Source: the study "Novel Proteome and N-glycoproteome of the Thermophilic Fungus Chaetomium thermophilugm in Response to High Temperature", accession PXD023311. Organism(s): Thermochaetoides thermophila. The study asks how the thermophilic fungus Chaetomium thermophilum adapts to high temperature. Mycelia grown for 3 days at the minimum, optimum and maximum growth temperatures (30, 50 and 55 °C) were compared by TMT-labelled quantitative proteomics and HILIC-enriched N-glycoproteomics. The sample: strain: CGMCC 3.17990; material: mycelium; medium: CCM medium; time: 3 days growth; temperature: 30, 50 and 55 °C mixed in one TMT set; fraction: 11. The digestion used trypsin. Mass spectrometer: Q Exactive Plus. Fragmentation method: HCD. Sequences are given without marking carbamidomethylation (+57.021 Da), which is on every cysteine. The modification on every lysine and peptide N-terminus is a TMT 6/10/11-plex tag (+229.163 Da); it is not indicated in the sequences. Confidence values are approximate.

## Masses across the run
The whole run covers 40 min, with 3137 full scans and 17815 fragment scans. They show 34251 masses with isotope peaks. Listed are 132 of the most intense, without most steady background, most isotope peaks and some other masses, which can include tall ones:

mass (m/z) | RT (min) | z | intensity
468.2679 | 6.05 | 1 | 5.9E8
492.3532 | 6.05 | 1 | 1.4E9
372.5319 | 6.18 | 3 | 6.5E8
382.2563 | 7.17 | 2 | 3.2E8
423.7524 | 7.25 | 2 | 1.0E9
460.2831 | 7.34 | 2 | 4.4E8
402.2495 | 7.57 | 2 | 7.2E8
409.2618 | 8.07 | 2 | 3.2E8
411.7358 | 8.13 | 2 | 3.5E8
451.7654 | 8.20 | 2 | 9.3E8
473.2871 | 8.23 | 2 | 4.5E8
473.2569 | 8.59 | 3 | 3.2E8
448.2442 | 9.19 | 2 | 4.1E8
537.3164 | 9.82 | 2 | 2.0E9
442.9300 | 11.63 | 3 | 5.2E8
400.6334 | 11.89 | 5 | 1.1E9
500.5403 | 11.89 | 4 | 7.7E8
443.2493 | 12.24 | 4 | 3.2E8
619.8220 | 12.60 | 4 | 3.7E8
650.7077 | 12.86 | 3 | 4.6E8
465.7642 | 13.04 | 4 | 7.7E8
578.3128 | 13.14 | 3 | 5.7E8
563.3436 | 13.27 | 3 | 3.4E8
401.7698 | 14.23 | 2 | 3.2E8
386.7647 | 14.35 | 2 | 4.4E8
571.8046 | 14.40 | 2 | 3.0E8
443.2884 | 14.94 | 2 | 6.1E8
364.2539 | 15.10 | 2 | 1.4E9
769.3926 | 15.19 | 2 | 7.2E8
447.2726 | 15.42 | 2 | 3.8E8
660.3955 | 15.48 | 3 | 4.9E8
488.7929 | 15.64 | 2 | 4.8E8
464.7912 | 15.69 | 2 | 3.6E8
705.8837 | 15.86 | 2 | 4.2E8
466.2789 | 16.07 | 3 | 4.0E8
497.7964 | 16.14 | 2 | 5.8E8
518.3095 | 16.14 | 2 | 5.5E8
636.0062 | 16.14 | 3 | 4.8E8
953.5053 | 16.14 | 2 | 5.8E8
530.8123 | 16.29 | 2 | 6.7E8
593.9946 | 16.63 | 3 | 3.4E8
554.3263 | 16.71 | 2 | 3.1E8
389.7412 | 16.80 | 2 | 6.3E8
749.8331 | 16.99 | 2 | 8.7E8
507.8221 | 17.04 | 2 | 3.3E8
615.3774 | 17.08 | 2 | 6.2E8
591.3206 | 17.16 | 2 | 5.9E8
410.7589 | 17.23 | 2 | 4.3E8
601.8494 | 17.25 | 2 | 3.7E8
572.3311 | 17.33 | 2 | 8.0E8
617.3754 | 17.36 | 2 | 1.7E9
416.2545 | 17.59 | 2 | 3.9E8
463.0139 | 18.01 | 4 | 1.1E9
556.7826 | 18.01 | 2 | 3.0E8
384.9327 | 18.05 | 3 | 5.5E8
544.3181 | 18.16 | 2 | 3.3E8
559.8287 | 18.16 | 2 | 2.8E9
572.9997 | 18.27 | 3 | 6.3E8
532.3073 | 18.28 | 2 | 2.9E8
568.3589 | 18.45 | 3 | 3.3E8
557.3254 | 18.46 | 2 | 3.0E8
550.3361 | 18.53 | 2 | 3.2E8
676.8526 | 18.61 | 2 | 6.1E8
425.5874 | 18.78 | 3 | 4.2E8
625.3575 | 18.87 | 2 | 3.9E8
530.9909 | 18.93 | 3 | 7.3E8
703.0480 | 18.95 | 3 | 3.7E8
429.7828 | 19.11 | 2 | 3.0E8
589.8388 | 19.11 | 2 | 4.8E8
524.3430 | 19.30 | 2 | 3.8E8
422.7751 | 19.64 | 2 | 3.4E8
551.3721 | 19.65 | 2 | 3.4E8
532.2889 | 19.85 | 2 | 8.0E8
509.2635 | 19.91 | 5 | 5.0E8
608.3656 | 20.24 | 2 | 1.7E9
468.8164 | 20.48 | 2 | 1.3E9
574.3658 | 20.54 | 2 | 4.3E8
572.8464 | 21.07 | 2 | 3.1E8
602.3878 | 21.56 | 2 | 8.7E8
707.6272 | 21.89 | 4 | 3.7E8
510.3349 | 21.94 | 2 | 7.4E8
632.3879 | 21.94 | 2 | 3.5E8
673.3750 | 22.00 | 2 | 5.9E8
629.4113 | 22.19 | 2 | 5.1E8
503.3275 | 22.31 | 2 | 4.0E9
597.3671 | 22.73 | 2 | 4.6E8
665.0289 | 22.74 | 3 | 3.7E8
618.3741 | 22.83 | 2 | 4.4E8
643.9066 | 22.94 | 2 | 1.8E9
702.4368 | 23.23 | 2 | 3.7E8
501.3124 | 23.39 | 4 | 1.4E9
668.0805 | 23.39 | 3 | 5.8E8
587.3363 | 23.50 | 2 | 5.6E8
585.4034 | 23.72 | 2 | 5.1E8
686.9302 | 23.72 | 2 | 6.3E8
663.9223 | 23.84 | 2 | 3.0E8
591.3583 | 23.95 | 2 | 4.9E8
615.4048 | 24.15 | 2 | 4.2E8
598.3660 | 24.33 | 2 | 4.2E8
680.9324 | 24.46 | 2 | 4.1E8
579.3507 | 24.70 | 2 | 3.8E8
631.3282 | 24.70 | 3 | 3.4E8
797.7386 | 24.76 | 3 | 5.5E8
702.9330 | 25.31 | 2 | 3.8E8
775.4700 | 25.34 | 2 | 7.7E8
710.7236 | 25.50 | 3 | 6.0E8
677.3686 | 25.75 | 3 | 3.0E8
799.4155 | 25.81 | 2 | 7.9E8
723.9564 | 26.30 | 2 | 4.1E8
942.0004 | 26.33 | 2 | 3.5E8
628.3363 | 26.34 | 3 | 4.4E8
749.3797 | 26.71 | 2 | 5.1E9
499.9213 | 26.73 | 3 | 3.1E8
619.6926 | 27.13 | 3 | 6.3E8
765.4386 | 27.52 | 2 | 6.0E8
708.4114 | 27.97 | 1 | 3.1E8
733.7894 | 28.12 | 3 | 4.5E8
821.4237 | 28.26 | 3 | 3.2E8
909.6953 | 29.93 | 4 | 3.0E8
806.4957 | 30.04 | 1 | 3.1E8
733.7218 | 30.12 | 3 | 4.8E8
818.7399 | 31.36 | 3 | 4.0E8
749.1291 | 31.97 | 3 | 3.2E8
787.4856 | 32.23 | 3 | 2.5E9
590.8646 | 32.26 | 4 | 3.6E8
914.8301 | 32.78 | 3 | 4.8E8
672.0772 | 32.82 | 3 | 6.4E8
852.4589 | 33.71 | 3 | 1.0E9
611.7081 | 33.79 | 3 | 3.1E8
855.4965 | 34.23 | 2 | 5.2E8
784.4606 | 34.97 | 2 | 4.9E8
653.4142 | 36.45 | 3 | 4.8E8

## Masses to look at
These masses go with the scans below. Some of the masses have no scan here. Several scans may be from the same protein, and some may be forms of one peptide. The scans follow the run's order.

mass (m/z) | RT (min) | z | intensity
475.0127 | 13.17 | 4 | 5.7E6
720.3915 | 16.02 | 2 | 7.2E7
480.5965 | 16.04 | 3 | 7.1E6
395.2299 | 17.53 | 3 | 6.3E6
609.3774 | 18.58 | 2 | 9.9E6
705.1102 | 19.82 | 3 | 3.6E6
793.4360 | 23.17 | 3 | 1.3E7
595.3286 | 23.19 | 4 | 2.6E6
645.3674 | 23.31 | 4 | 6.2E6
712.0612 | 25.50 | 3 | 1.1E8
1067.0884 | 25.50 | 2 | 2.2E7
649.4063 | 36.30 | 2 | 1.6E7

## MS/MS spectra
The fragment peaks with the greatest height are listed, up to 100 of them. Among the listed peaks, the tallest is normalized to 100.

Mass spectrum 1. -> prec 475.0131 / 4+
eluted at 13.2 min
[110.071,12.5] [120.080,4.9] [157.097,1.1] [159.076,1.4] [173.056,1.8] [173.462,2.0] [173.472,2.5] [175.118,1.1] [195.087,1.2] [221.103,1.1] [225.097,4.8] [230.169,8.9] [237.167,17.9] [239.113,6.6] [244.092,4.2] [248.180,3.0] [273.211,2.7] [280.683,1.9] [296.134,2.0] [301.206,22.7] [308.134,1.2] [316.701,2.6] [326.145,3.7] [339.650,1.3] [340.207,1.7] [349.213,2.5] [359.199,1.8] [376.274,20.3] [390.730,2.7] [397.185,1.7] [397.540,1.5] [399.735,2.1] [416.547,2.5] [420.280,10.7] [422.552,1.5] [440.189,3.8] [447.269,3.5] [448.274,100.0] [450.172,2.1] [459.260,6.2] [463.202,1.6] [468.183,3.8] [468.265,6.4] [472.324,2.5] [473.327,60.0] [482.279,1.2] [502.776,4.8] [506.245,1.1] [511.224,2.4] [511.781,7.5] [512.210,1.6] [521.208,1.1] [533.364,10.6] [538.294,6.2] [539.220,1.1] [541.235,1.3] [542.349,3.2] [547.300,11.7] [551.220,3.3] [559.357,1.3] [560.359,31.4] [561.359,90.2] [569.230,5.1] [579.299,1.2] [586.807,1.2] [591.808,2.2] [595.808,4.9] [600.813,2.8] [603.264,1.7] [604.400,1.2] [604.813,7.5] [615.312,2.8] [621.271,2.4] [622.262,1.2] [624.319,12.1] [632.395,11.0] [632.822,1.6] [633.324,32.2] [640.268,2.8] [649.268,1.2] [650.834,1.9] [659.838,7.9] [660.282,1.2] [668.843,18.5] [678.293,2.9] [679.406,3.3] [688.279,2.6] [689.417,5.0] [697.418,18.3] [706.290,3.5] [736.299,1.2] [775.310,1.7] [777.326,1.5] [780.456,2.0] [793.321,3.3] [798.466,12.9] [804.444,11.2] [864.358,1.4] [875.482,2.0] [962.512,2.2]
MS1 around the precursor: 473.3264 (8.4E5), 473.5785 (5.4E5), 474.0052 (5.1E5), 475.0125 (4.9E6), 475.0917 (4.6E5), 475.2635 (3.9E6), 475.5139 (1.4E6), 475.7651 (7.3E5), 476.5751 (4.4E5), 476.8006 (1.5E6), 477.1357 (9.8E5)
Top candidate: AFLAGDASHTHSPK (firm)
From: Phenol 2-monooxygenase-like protein (CTHT_0053520, G0SDZ2, Chaetomium thermophilum)
Ions assigned: b(2) 448.27 | b(3) 561.36 | y(2) 473.33 | y(10)(2+) 633.32 | y(3) 560.36 | b(1) 301.21 | y(1) 376.27 | y(11)(2+) 668.84 | y(4) 697.42 | y(2)(2+) 237.17 | y(5) 798.47 | H immonium 110.07 | y(10)-H2O(2+) 624.32 | y(8)(2+) 547.30 | b(6) 804.44 | b(4) 632.40 | a(2) 420.28 | a(3) 533.36 | whole tag 230.17 | y(11)-H2O(2+) 659.84 | y(9)(2+) 604.81 | y(7)(2+) 511.78 | int. HT 239.11 | y(6)(2+) 468.27 | y(6)-H2O(2+) 459.26 | y(8)-H2O(2+) 538.29 | b(5) 689.42 | y(9)-H2O(2+) 595.81 | F immonium 120.08 | int. SH 225.10 | y(7)-H2O(2+) 502.78 | int. AGD 244.09 | int. SHT 326.15 | y(4)-H2O 679.41 | y(3)-H2O 542.35 | b(10)(2+) 600.81 | a(1) 273.21 | y(5)-H2O(2+) 390.73 | y(4)(2+) 349.21 | b(8) 962.51 | b(10)-H2O(2+) 591.81 | y(5)(2+) 399.74 | y(5)-H2O 780.46 | b(7) 875.48 | int. ASH 296.13 | y(3)(2+) 280.68 | int. GD 173.06 | y(4)-H2O(2+) 340.21 | int. ASHT 397.19 | int. SHTH 463.20 | y(10)(3+) 422.55 | int. AS 159.08 | a(4) 604.40 | int. SHT-H2O 308.13 | int. HT-H2O 221.10

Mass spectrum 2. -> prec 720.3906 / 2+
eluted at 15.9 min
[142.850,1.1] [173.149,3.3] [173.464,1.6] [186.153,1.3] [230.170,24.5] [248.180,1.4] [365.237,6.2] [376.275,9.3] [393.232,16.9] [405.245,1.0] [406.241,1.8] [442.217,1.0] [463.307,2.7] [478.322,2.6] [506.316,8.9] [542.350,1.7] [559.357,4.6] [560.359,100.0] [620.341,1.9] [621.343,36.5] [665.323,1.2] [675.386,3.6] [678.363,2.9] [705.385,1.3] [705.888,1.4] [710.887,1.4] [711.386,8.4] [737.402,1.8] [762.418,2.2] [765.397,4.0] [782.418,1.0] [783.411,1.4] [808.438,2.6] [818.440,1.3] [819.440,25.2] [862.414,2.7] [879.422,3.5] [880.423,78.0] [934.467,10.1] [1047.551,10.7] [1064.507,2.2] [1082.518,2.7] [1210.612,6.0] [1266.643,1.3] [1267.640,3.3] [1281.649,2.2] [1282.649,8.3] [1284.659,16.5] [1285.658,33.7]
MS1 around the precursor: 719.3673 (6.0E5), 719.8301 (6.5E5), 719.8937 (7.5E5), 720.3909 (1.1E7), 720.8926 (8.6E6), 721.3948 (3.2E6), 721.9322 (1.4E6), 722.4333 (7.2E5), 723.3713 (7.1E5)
Top candidate: YLDGSDPSK (firm)
From: NAD-specific glutamate dehydrogenase (CTHT_0027020, G0S6V6, Chaetomium thermophilum)
Ions assigned: y(3) 560.36 | b(6) 880.42 | b(3) 621.34 | y(6) 819.44 | whole tag 230.17 | b(1) 393.23 | y(8) 1047.55 | y(7) 934.47 | y(1) 376.28 | b(2) 506.32 | precursor-H2O(2+) 711.39 | a(1) 365.24 | b(5) 765.40 | y(4) 675.39 | b(4) 678.36 | b(6)-H2O 862.41 | y(2) 463.31 | a(2) 478.32 | b(8) 1064.51 | y(5) 762.42 | a(5) 737.40 | y(3)-H2O 542.35

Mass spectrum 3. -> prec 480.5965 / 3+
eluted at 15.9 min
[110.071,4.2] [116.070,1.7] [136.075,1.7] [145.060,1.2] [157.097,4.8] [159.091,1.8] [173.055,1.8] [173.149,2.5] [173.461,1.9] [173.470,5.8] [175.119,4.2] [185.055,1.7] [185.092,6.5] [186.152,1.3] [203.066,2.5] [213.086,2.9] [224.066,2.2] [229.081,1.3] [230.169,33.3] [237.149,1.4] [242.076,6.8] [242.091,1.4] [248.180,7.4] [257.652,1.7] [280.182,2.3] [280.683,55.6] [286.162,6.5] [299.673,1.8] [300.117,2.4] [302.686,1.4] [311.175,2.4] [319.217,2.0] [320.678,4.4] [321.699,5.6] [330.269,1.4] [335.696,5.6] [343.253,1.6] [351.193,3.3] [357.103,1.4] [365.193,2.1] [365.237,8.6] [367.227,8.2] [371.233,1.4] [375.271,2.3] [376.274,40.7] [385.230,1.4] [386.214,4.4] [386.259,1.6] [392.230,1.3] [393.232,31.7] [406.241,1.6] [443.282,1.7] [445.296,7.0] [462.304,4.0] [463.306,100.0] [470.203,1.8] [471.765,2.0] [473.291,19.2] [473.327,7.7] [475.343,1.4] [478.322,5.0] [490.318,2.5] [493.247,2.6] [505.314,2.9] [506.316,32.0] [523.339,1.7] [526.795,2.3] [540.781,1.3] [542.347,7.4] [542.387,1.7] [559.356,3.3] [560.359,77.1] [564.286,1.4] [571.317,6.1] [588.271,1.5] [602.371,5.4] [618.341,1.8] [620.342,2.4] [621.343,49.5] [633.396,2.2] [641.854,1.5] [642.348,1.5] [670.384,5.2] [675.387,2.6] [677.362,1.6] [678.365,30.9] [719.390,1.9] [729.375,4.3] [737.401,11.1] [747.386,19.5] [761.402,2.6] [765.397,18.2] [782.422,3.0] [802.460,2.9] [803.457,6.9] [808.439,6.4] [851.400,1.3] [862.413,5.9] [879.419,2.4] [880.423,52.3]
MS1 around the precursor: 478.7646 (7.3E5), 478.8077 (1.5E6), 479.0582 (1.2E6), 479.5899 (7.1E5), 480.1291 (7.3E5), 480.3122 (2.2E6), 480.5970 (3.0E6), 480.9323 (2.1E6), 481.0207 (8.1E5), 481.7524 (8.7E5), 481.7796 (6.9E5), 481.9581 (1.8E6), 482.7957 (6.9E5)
Same neutral mass as scan 2, in a different charge state and at about the same time. Recurring here: scan 2's b(3), b(4), b(5), b(6), y(1), y(2), y(3) and y(4).
Top candidate: YLDGSDPSK (firm)
From: NAD-specific glutamate dehydrogenase (CTHT_0027020, G0S6V6, Chaetomium thermophilum)
Ions assigned: y(2) 463.31 | y(3) 560.36 | y(3)(2+) 280.68 | b(6) 880.42 | b(3) 621.34 | y(1) 376.27 | whole tag 230.17 | b(2) 506.32 | b(1) 393.23 | b(4) 678.37 | b(5)-H2O 747.39 | b(5) 765.40 | a(5) 737.40 | a(1) 365.24 | y(3)-H2O 542.35 | y(2)-H2O 445.30 | int. PS 185.09 | b(6)-H2O 862.41 | a(2) 478.32 | int. PS-CO 157.10 | int. DP 213.09 | y(4) 675.39 | int. SD 203.07 | int. SDP 300.12 | int. DG 173.06 | int. SD-H2O 185.06 | Y immonium 136.08 | int. GS 145.06

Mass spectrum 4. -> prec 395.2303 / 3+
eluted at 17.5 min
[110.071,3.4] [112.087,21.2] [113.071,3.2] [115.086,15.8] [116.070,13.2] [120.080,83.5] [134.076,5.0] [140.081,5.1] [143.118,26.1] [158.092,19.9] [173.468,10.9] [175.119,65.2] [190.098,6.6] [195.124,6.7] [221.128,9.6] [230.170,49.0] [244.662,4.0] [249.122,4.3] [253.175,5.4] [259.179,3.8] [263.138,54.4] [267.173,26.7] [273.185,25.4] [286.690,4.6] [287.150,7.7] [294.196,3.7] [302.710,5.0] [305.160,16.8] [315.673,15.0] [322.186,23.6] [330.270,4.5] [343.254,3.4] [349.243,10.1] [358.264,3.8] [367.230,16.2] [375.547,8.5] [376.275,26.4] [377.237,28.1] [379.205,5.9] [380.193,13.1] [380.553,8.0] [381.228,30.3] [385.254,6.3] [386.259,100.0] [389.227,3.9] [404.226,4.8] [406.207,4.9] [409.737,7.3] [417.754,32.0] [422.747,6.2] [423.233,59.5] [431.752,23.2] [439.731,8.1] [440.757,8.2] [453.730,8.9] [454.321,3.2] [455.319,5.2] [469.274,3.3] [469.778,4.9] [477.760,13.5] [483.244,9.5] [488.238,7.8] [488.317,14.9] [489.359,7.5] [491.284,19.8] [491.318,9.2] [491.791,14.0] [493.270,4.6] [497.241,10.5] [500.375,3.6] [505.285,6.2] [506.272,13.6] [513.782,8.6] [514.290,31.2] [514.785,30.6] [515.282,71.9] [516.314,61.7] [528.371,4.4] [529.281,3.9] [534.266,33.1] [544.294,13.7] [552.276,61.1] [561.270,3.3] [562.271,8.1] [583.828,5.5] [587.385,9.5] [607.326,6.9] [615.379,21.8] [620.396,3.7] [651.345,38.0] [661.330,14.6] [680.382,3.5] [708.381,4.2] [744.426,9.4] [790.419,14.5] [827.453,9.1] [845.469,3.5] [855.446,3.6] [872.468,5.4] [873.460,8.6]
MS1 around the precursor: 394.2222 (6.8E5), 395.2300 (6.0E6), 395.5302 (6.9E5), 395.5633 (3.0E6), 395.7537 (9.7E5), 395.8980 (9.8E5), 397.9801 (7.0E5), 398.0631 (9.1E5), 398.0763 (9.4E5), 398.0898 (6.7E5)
Top candidate: FRVETFR (firm)
From: NAD-specific glutamate dehydrogenase (CTHT_0027020, G0S6V6, Chaetomium thermophilum)
Ions assigned: F immonium 120.08 | y(1) 175.12 | b(2)-NH3 516.31 | y(4) 552.28 | y(3) 423.23 | whole tag 230.17 | y(5) 651.35 | y(4)-H2O 534.27 | b(4)(2+) 381.23 | b(1) 377.24 | b(2)(2+) 267.17 | y(2) 322.19 | b(5)(2+) 431.75 | b(3)-NH3 615.38 | R-NH3 immonium 112.09 | y(1)-NH3 158.09 | y(2)-NH3 305.16 | y(6)-NH3 790.42 | a(1) 349.24 | int. TF-CO 221.13 | b(4)-NH3 744.43 | b(6)(2+) 505.29 | b(5)-H2O(2+) 422.75 | y(3)-NH3 406.21 | y(6)(2+) 404.23 | int. TF 249.12 | precursor-H2O(3+) 389.23 | b(5)-NH3 845.47

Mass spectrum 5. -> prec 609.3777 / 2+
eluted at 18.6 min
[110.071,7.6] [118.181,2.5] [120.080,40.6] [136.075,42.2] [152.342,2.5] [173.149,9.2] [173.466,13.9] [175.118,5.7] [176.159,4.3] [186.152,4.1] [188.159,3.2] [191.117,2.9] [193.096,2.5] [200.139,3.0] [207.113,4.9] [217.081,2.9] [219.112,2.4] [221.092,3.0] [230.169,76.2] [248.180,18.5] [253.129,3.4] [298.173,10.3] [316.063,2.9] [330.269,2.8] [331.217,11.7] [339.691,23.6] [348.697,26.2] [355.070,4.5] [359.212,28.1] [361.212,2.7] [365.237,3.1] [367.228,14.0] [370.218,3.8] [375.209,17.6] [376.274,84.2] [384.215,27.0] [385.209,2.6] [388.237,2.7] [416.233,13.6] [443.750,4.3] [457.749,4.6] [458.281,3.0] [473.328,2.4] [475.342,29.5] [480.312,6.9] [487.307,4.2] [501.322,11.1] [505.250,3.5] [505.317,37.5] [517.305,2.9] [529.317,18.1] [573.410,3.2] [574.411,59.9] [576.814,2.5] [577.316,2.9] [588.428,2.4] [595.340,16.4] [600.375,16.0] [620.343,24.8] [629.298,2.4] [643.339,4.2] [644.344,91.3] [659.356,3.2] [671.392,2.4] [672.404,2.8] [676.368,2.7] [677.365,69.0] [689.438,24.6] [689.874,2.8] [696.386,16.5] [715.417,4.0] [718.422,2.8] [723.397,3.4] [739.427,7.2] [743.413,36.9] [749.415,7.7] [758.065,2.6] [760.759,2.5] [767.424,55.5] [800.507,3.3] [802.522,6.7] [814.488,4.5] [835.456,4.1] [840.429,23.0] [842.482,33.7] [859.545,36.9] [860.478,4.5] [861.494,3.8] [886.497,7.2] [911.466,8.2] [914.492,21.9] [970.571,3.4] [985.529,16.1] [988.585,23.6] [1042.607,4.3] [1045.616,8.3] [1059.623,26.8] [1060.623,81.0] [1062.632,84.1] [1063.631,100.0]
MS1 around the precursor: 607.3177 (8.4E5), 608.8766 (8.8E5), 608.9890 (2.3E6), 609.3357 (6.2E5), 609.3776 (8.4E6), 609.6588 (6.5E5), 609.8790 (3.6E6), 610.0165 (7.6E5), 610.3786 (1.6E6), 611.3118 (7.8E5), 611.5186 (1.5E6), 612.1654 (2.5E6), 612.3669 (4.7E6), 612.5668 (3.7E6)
Top candidate: EGIEAIK (fair)
From: Ornithine aminotransferase (CTHT_0070940, G0SFI4, Chaetomium thermophilum), if the peptide is right
Ions assigned: y(1) 376.27 | whole tag 230.17 | y(6) 859.55 | b(6) 842.48 | b(1) 359.21 | y(4) 689.44 | b(3) 529.32 | precursor-H2O(2+) 600.38 | b(2) 416.23 | a(1) 331.22 | a(3) 501.32 | y(5) 802.52 | a(6) 814.49 | a(2) 388.24

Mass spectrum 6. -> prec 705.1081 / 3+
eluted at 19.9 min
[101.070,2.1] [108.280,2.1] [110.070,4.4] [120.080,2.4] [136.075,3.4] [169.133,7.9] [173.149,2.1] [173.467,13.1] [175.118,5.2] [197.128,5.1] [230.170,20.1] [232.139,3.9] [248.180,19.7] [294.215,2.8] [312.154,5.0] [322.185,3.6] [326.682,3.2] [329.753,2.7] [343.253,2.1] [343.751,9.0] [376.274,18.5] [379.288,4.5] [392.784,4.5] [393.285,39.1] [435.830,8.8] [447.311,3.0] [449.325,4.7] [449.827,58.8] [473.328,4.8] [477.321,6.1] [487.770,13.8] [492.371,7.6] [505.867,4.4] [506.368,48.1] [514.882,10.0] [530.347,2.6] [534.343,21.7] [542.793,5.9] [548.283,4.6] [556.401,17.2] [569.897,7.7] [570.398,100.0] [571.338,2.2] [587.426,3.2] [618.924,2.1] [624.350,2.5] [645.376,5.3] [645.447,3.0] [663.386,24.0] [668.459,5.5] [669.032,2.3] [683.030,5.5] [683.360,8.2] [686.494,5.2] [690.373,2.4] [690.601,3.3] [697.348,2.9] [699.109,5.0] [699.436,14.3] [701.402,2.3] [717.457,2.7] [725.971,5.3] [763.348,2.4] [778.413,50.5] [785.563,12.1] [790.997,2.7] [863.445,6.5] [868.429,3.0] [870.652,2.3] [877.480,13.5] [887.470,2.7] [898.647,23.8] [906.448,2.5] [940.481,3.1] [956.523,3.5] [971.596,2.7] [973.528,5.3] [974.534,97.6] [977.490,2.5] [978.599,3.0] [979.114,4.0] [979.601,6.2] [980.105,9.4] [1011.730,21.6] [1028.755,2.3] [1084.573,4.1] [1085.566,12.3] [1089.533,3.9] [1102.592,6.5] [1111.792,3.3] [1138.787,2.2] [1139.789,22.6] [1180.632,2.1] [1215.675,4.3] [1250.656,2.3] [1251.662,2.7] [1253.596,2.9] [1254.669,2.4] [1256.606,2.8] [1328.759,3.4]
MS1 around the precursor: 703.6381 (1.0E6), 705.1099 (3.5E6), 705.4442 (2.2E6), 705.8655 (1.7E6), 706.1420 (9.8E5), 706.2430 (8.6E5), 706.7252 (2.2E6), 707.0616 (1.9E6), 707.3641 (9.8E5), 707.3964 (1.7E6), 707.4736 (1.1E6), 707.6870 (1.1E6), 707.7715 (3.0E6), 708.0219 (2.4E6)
Top candidate: KVVIIQPVDQ(+0.98)GTK (firm)
From: 60S ribosomal protein L27 (CTHT_0002720, G0RZE9, Chaetomium thermophilum)
Ions assigned: b(6)(2+) 570.40 | y(7) 974.53 | b(4)(2+) 449.83 | y(5) 778.41 | b(5)(2+) 506.37 | b(3)(2+) 393.29 | y(4) 663.39 | b(4) 898.65 | b(6) 1139.79 | y(3) 534.34 | b(5) 1011.73 | whole tag 230.17 | y(1) 376.27 | precursor-NH3(3+) 699.44 | y(7)(2+) 487.77 | y(6) 877.48 | y(8)-NH3 1085.57 | b(3) 785.56 | b(2)(2+) 343.75 | int. PV-CO 169.13 | y(8) 1102.59 | y(2) 477.32 | y(8)-H2O(2+) 542.79 | b(8)(2+) 668.46 | y(4)-H2O 645.38 | b(9)(2+) 725.97 | b(2) 686.49 | int. PV 197.13 | int. PVD 312.15 | precursor-H2O(3+) 699.11 | y(9) 1215.68 | y(8)-H2O 1084.57 | y(7)-H2O 956.52 | y(10) 1328.76 | a(6) 1111.79 | b(1) 587.43 | b(1)(2+) 294.22 | b(9)-NH3(2+) 717.46 | a(4) 870.65 | b(7)(2+) 618.92 | Q immonium 101.07

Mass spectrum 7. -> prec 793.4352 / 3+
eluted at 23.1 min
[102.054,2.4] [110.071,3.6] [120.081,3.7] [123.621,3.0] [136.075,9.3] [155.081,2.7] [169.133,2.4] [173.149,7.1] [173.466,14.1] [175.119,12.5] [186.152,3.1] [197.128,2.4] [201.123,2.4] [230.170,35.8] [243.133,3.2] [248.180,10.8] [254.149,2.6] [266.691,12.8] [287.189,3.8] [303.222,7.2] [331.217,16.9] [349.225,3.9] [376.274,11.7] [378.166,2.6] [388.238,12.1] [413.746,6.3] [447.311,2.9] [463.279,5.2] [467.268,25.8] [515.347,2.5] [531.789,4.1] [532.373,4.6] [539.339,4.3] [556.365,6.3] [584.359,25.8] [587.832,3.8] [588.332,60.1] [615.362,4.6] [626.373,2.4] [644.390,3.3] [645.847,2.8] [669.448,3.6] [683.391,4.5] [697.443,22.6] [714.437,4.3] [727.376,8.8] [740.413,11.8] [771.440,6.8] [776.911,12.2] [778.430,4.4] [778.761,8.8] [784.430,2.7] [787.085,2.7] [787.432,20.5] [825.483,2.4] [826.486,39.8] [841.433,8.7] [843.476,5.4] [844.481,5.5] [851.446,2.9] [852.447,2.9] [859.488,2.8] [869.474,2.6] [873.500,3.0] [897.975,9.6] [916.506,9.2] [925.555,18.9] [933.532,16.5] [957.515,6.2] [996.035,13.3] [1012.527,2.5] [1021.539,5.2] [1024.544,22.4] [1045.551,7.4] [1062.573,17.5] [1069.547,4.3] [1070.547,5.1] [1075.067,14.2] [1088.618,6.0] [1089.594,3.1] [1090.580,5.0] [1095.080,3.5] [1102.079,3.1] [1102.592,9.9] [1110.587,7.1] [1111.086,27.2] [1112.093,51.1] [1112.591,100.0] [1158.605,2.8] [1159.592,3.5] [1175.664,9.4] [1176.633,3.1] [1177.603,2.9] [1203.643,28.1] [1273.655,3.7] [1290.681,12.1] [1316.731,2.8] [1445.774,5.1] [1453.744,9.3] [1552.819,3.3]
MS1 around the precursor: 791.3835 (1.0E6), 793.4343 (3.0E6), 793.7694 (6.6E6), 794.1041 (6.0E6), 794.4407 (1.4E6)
Top candidate: TGPVIEVYDIEGSQEKR (firm)
From: NAD-specific glutamate dehydrogenase (CTHT_0027020, G0S6V6, Chaetomium thermophilum)
Ions assigned: y(8)(2+) 588.33 | b(6) 826.49 | whole tag 230.17 | b(9) 1203.64 | b(4) 584.36 | y(6)(2+) 467.27 | b(5) 697.44 | y(16)(2+) 1024.54 | precursor-H2O(3+) 787.43 | b(7) 925.56 | y(7) 1062.57 | b(1) 331.22 | y(6) 933.53 | y(15)(2+) 996.04 | y(2)(2+) 266.69 | y(1) 175.12 | y(11)(2+) 776.91 | b(2) 388.24 | y(9) 1290.68 | b(16)(2+) 1102.59 | y(13)(2+) 897.98 | y(8) 1175.66 | y(10) 1453.74 | Y immonium 136.08 | y(6)-NH3 916.51 | y(10)(2+) 727.38 | y(12)(2+) 841.43 | y(7)-NH3 1045.55 | a(1) 303.22 | a(4) 556.37 | b(8) 1088.62 | b(11) 1445.77 | int. QEK 615.36 | y(2) 532.37 | y(7)(2+) 531.79 | y(9)-NH3 1273.66 | a(5) 669.45 | y(11) 1552.82 | y(3)-NH3 644.39 | int. IE 243.13 | y(5)-NH3 859.49 | b(10) 1316.73 | y(9)(2+) 645.85 | int. GP 155.08 | int. VYD 378.17 | int. GPV 254.15 | y(2)-NH3 515.35 | E immonium 102.05 | int. PV 197.13 | int. PV-CO 169.13

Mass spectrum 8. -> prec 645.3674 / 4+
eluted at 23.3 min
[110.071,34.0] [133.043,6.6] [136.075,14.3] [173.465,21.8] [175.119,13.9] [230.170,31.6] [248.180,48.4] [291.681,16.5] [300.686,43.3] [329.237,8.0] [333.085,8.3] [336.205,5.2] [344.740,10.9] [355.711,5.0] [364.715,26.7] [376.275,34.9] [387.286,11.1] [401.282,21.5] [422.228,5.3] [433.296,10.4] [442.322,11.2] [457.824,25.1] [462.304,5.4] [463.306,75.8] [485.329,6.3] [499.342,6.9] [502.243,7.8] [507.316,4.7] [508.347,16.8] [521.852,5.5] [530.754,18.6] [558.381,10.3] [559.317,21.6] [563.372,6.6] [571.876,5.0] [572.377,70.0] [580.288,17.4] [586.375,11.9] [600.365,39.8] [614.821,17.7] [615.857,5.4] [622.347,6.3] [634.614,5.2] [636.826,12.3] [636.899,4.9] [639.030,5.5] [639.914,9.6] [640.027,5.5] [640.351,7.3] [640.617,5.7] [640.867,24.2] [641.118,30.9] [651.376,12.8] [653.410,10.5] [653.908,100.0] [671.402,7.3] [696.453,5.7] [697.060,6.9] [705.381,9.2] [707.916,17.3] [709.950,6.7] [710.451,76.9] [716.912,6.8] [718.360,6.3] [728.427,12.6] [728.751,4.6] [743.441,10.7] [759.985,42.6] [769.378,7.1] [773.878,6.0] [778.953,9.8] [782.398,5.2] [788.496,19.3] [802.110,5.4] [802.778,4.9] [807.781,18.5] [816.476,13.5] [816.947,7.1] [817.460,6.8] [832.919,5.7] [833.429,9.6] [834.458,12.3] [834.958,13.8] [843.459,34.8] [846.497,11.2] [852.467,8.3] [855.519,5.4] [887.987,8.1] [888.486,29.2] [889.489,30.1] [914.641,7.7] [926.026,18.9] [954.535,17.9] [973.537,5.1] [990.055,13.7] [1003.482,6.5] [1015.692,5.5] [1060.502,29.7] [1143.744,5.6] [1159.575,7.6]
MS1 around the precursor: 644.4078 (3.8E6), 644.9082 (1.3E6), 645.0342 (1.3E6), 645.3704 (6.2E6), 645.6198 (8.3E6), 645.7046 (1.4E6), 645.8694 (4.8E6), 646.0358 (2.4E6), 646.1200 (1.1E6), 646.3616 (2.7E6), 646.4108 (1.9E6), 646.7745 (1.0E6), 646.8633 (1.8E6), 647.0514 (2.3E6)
Top candidate: KTILTQYLVGCDGAHSK (firm)
From: Phenol 2-monooxygenase-like protein (CTHT_0053520, G0SDZ2, Chaetomium thermophilum)
Ions assigned: b(7)(2+) 653.91 | b(8)(2+) 710.45 | y(2) 463.31 | b(6)(2+) 572.38 | y(3)(2+) 300.69 | b(9)(2+) 759.99 | y(3) 600.37 | y(1) 376.28 | H immonium 110.07 | whole tag 230.17 | precursor-NH3(4+) 641.12 | y(8) 1060.50 | y(5)(2+) 364.72 | b(4)(2+) 457.82 | precursor-H2O(4+) 640.87 | b(3)(2+) 401.28 | b(10)(2+) 788.50 | b(12)(2+) 926.03 | y(8)(2+) 530.75 | b(13)(2+) 954.54 | y(9)(2+) 580.29 | b(5)(2+) 508.35 | y(3)-H2O(2+) 291.68 | Y immonium 136.08 | b(14)(2+) 990.06 | y(5) 728.43 | y(10)(2+) 636.83 | b(2)(2+) 344.74 | int. GCD 333.09 | y(7)(2+) 502.24 | b(4) 914.64 | y(9) 1159.58 | y(4) 671.40 | b(5)-H2O(2+) 499.34 | C(cam) immonium 133.04 | b(6)-H2O(2+) 563.37 | y(7) 1003.48 | y(11)(2+) 718.36 | y(12)-NH3(2+) 773.88 | y(13)(2+) 832.92 | b(6) 1143.74 | b(5) 1015.69 | y(6)(2+) 422.23 | y(12)(2+) 782.40 | y(4)(2+) 336.21 | y(5)-H2O(2+) 355.71

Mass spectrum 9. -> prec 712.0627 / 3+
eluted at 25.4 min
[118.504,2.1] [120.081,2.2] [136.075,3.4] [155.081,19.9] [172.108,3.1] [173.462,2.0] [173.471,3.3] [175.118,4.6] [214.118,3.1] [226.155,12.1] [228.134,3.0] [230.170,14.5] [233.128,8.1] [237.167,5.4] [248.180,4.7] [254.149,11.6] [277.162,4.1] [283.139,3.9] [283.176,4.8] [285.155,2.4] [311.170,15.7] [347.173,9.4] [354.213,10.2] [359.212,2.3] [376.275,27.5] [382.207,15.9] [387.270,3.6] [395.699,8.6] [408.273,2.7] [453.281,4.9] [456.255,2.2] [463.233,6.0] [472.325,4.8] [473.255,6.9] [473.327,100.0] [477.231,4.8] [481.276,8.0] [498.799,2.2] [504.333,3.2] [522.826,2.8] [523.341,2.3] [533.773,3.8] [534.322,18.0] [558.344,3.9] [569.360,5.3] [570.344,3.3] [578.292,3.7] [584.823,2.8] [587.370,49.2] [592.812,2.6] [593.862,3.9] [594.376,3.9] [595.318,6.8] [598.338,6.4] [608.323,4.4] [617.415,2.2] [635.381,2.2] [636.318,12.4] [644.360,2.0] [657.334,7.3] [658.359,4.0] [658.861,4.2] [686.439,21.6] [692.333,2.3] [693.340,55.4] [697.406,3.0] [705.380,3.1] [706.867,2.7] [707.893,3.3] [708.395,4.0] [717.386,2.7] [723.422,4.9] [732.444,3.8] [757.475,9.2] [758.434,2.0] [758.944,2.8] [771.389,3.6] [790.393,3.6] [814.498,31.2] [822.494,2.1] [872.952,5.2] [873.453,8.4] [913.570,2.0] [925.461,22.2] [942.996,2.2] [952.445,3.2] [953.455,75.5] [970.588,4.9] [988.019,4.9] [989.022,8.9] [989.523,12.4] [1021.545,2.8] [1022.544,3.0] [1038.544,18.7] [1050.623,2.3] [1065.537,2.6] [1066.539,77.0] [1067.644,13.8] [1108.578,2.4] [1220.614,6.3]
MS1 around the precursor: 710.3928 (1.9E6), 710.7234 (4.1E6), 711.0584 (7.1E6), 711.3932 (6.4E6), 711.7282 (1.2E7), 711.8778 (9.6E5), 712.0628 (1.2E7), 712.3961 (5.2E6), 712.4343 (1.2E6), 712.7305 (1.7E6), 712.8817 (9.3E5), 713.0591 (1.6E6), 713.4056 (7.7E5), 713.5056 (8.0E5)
Top candidate: ENYGPYLPGVGAVNPK picked at isotope +1 (firm)
From: Ornithine aminotransferase (CTHT_0070940, G0SFI4, Chaetomium thermophilum)
Ions assigned: y(2) 473.33 | b(7) 1066.54 | b(6) 953.46 | b(4) 693.34 | y(3) 587.37 | y(6) 814.50 | y(1) 376.28 | a(6) 925.46 | y(4) 686.44 | int. GP 155.08 | a(7) 1038.54 | y(9)(2+) 534.32 | int. AVNP 382.21 | int. VNP 311.17 | whole tag 230.17 | y(9) 1067.64 | b(3) 636.32 | int. PGV 254.15 | y(5) 757.48 | int. PGVGAV 481.28 | b(2) 473.26 | b(9) 1220.61 | y(2)(2+) 237.17 | y(3)-H2O 569.36 | y(8) 970.59 | a(3) 608.32 | b(5) 790.39 | Y immonium 136.08 | y(3)-NH3 570.34 | int. VN 214.12 | int. VGA 228.13 | int. AVN 285.16 | b(1) 359.21 | y(7) 913.57

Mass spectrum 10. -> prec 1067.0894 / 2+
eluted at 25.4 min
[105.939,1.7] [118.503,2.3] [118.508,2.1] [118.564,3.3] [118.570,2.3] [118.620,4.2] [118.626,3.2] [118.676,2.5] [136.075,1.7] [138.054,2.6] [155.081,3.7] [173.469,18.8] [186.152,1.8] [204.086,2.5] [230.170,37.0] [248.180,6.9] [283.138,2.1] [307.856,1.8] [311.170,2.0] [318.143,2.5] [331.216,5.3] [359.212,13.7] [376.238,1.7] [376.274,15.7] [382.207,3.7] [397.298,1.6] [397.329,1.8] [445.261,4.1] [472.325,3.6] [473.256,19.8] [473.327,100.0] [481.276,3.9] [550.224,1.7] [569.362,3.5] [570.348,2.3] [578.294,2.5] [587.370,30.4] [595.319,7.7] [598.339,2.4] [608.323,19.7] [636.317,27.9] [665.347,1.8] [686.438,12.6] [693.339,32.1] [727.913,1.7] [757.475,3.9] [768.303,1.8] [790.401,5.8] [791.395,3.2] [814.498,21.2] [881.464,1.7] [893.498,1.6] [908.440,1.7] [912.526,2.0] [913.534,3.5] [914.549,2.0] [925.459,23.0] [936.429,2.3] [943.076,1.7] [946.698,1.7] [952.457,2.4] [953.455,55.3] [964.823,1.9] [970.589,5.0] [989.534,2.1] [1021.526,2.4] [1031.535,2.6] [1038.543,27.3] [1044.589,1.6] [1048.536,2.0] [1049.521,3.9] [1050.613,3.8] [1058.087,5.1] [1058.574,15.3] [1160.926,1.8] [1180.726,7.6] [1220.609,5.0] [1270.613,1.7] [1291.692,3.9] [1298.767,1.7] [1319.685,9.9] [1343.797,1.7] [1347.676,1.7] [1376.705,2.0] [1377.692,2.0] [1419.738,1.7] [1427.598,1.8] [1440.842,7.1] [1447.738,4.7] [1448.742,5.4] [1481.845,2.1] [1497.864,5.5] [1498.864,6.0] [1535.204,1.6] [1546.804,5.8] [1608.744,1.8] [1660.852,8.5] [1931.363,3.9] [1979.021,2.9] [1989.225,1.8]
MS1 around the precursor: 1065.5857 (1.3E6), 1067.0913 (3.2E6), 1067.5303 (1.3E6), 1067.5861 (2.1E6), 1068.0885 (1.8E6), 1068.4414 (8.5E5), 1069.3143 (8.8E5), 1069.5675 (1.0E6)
Top candidate: ENYGPYLPGVGAVNPK (firm)
From: Ornithine aminotransferase (CTHT_0070940, G0SFI4, Chaetomium thermophilum)
Ions assigned: y(2) 473.33 | b(6) 953.46 | whole tag 230.17 | b(4) 693.34 | y(3) 587.37 | b(3) 636.32 | a(6) 925.46 | y(6) 814.50 | b(2) 473.26 | a(3) 608.32 | y(1) 376.27 | precursor-NH3(2+) 1058.57 | b(1) 359.21 | y(4) 686.44 | b(10) 1319.69 | b(14) 1660.85 | y(10) 1180.73 | y(12) 1440.84 | y(13) 13C 1498.86 | b(5) 790.40 | b(13) 1546.80 | y(13) 1497.86 | b(12) 13C 1448.74 | a(1) 331.22 | precursor-H2O(2+) 1058.09 | y(8) 970.59 | b(9) 1220.61 | b(12) 1447.74 | a(2) 445.26 | a(10) 1291.69 | y(5) 757.48 | int. PGVGAV 481.28 | b(7)-NH3 1049.52 | y(9)-NH3 1050.61 | int. AVNP 382.21 | int. GP 155.08 | y(3)-H2O 569.36 | int. YGP 318.14 | b(6)-NH3 936.43 | y(3)-NH3 570.35 | b(11) 1376.71 | int. VNP 311.17 | b(7)-H2O 1048.54 | a(4) 665.35 | Y immonium 136.08 | a(12) 1419.74 | y(11) 1343.80

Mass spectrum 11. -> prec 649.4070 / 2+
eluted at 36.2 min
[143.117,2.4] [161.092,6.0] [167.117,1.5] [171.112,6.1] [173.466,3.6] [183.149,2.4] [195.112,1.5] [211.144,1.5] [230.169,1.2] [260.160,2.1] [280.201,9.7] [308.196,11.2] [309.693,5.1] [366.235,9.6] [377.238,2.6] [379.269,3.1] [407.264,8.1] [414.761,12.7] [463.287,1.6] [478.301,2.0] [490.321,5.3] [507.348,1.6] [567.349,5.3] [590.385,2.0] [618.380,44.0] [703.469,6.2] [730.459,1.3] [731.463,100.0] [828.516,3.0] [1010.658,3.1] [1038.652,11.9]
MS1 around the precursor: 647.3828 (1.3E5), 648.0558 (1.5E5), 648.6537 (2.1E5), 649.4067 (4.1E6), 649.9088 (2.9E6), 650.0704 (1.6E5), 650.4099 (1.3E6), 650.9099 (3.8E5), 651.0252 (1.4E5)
Top candidate: FLQLPPIVAA (firm)
From: Phenol 2-monooxygenase-like protein (CTHT_0053520, G0SDZ2, Chaetomium thermophilum)
Ions assigned: b(4) 731.46 | b(3) 618.38 | b(7) 1038.65 | int. LPP 308.20 | int. PPIV 407.26 | a(4) 703.47 | int. VA 171.11 | y(2) 161.09 | b(2) 490.32 | y(6) 567.35 | a(7) 1010.66 | b(5) 828.52 | b(1) 377.24 | int. VA-CO 143.12 | int. LP-CO 183.15 | y(3) 260.16 | int. PPIVA 478.30 | a(3) 590.39 | int. LP 211.14 | int. PP-CO 167.12 | int. PP 195.11 | whole tag 230.17

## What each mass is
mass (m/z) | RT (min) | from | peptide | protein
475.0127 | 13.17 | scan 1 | AFLAGDASHTHSPK | Phenol 2-monooxygenase-like protein (G0SDZ2)
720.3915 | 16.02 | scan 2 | YLDGSDPSK | NAD-specific glutamate dehydrogenase (G0S6V6)
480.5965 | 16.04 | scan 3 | YLDGSDPSK | NAD-specific glutamate dehydrogenase (G0S6V6)
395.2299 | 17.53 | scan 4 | FRVETFR | NAD-specific glutamate dehydrogenase (G0S6V6)
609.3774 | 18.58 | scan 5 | EGIEAIK (uncertain) | Ornithine aminotransferase (G0SFI4), if the peptide is right
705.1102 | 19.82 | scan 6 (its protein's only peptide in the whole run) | KVVIIQPVDQ(+0.98)GTK | 60S ribosomal protein L27 (G0RZE9) (rests on one peptide)
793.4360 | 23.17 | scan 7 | TGPVIEVYDIEGSQEKR | NAD-specific glutamate dehydrogenase (G0S6V6)
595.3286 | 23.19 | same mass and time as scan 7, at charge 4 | TGPVIEVYDIEGSQEKR | NAD-specific glutamate dehydrogenase (G0S6V6)
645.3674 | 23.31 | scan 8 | KTILTQYLVGCDGAHSK | Phenol 2-monooxygenase-like protein (G0SDZ2)
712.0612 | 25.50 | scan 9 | ENYGPYLPGVGAVNPK picked at isotope +1 | Ornithine aminotransferase (G0SFI4)
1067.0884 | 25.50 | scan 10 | ENYGPYLPGVGAVNPK | Ornithine aminotransferase (G0SFI4)
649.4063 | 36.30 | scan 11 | FLQLPPIVAA | Phenol 2-monooxygenase-like protein (G0SDZ2)

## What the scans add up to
- Scans 1, 8 and 11: 3 peptides of Phenol 2-monooxygenase-like protein (CTHT_0053520, G0SDZ2, Chaetomium thermophilum). These scans cover residues 227-243, 363-376 and 672-681 of its 683 residues.
- Scans 2, 3, 4 and 7: 3 peptides of NAD-specific glutamate dehydrogenase (CTHT_0027020, G0S6V6, Chaetomium thermophilum). These scans cover residues 220-228, 230-236 and 303-319 of its 1103 residues.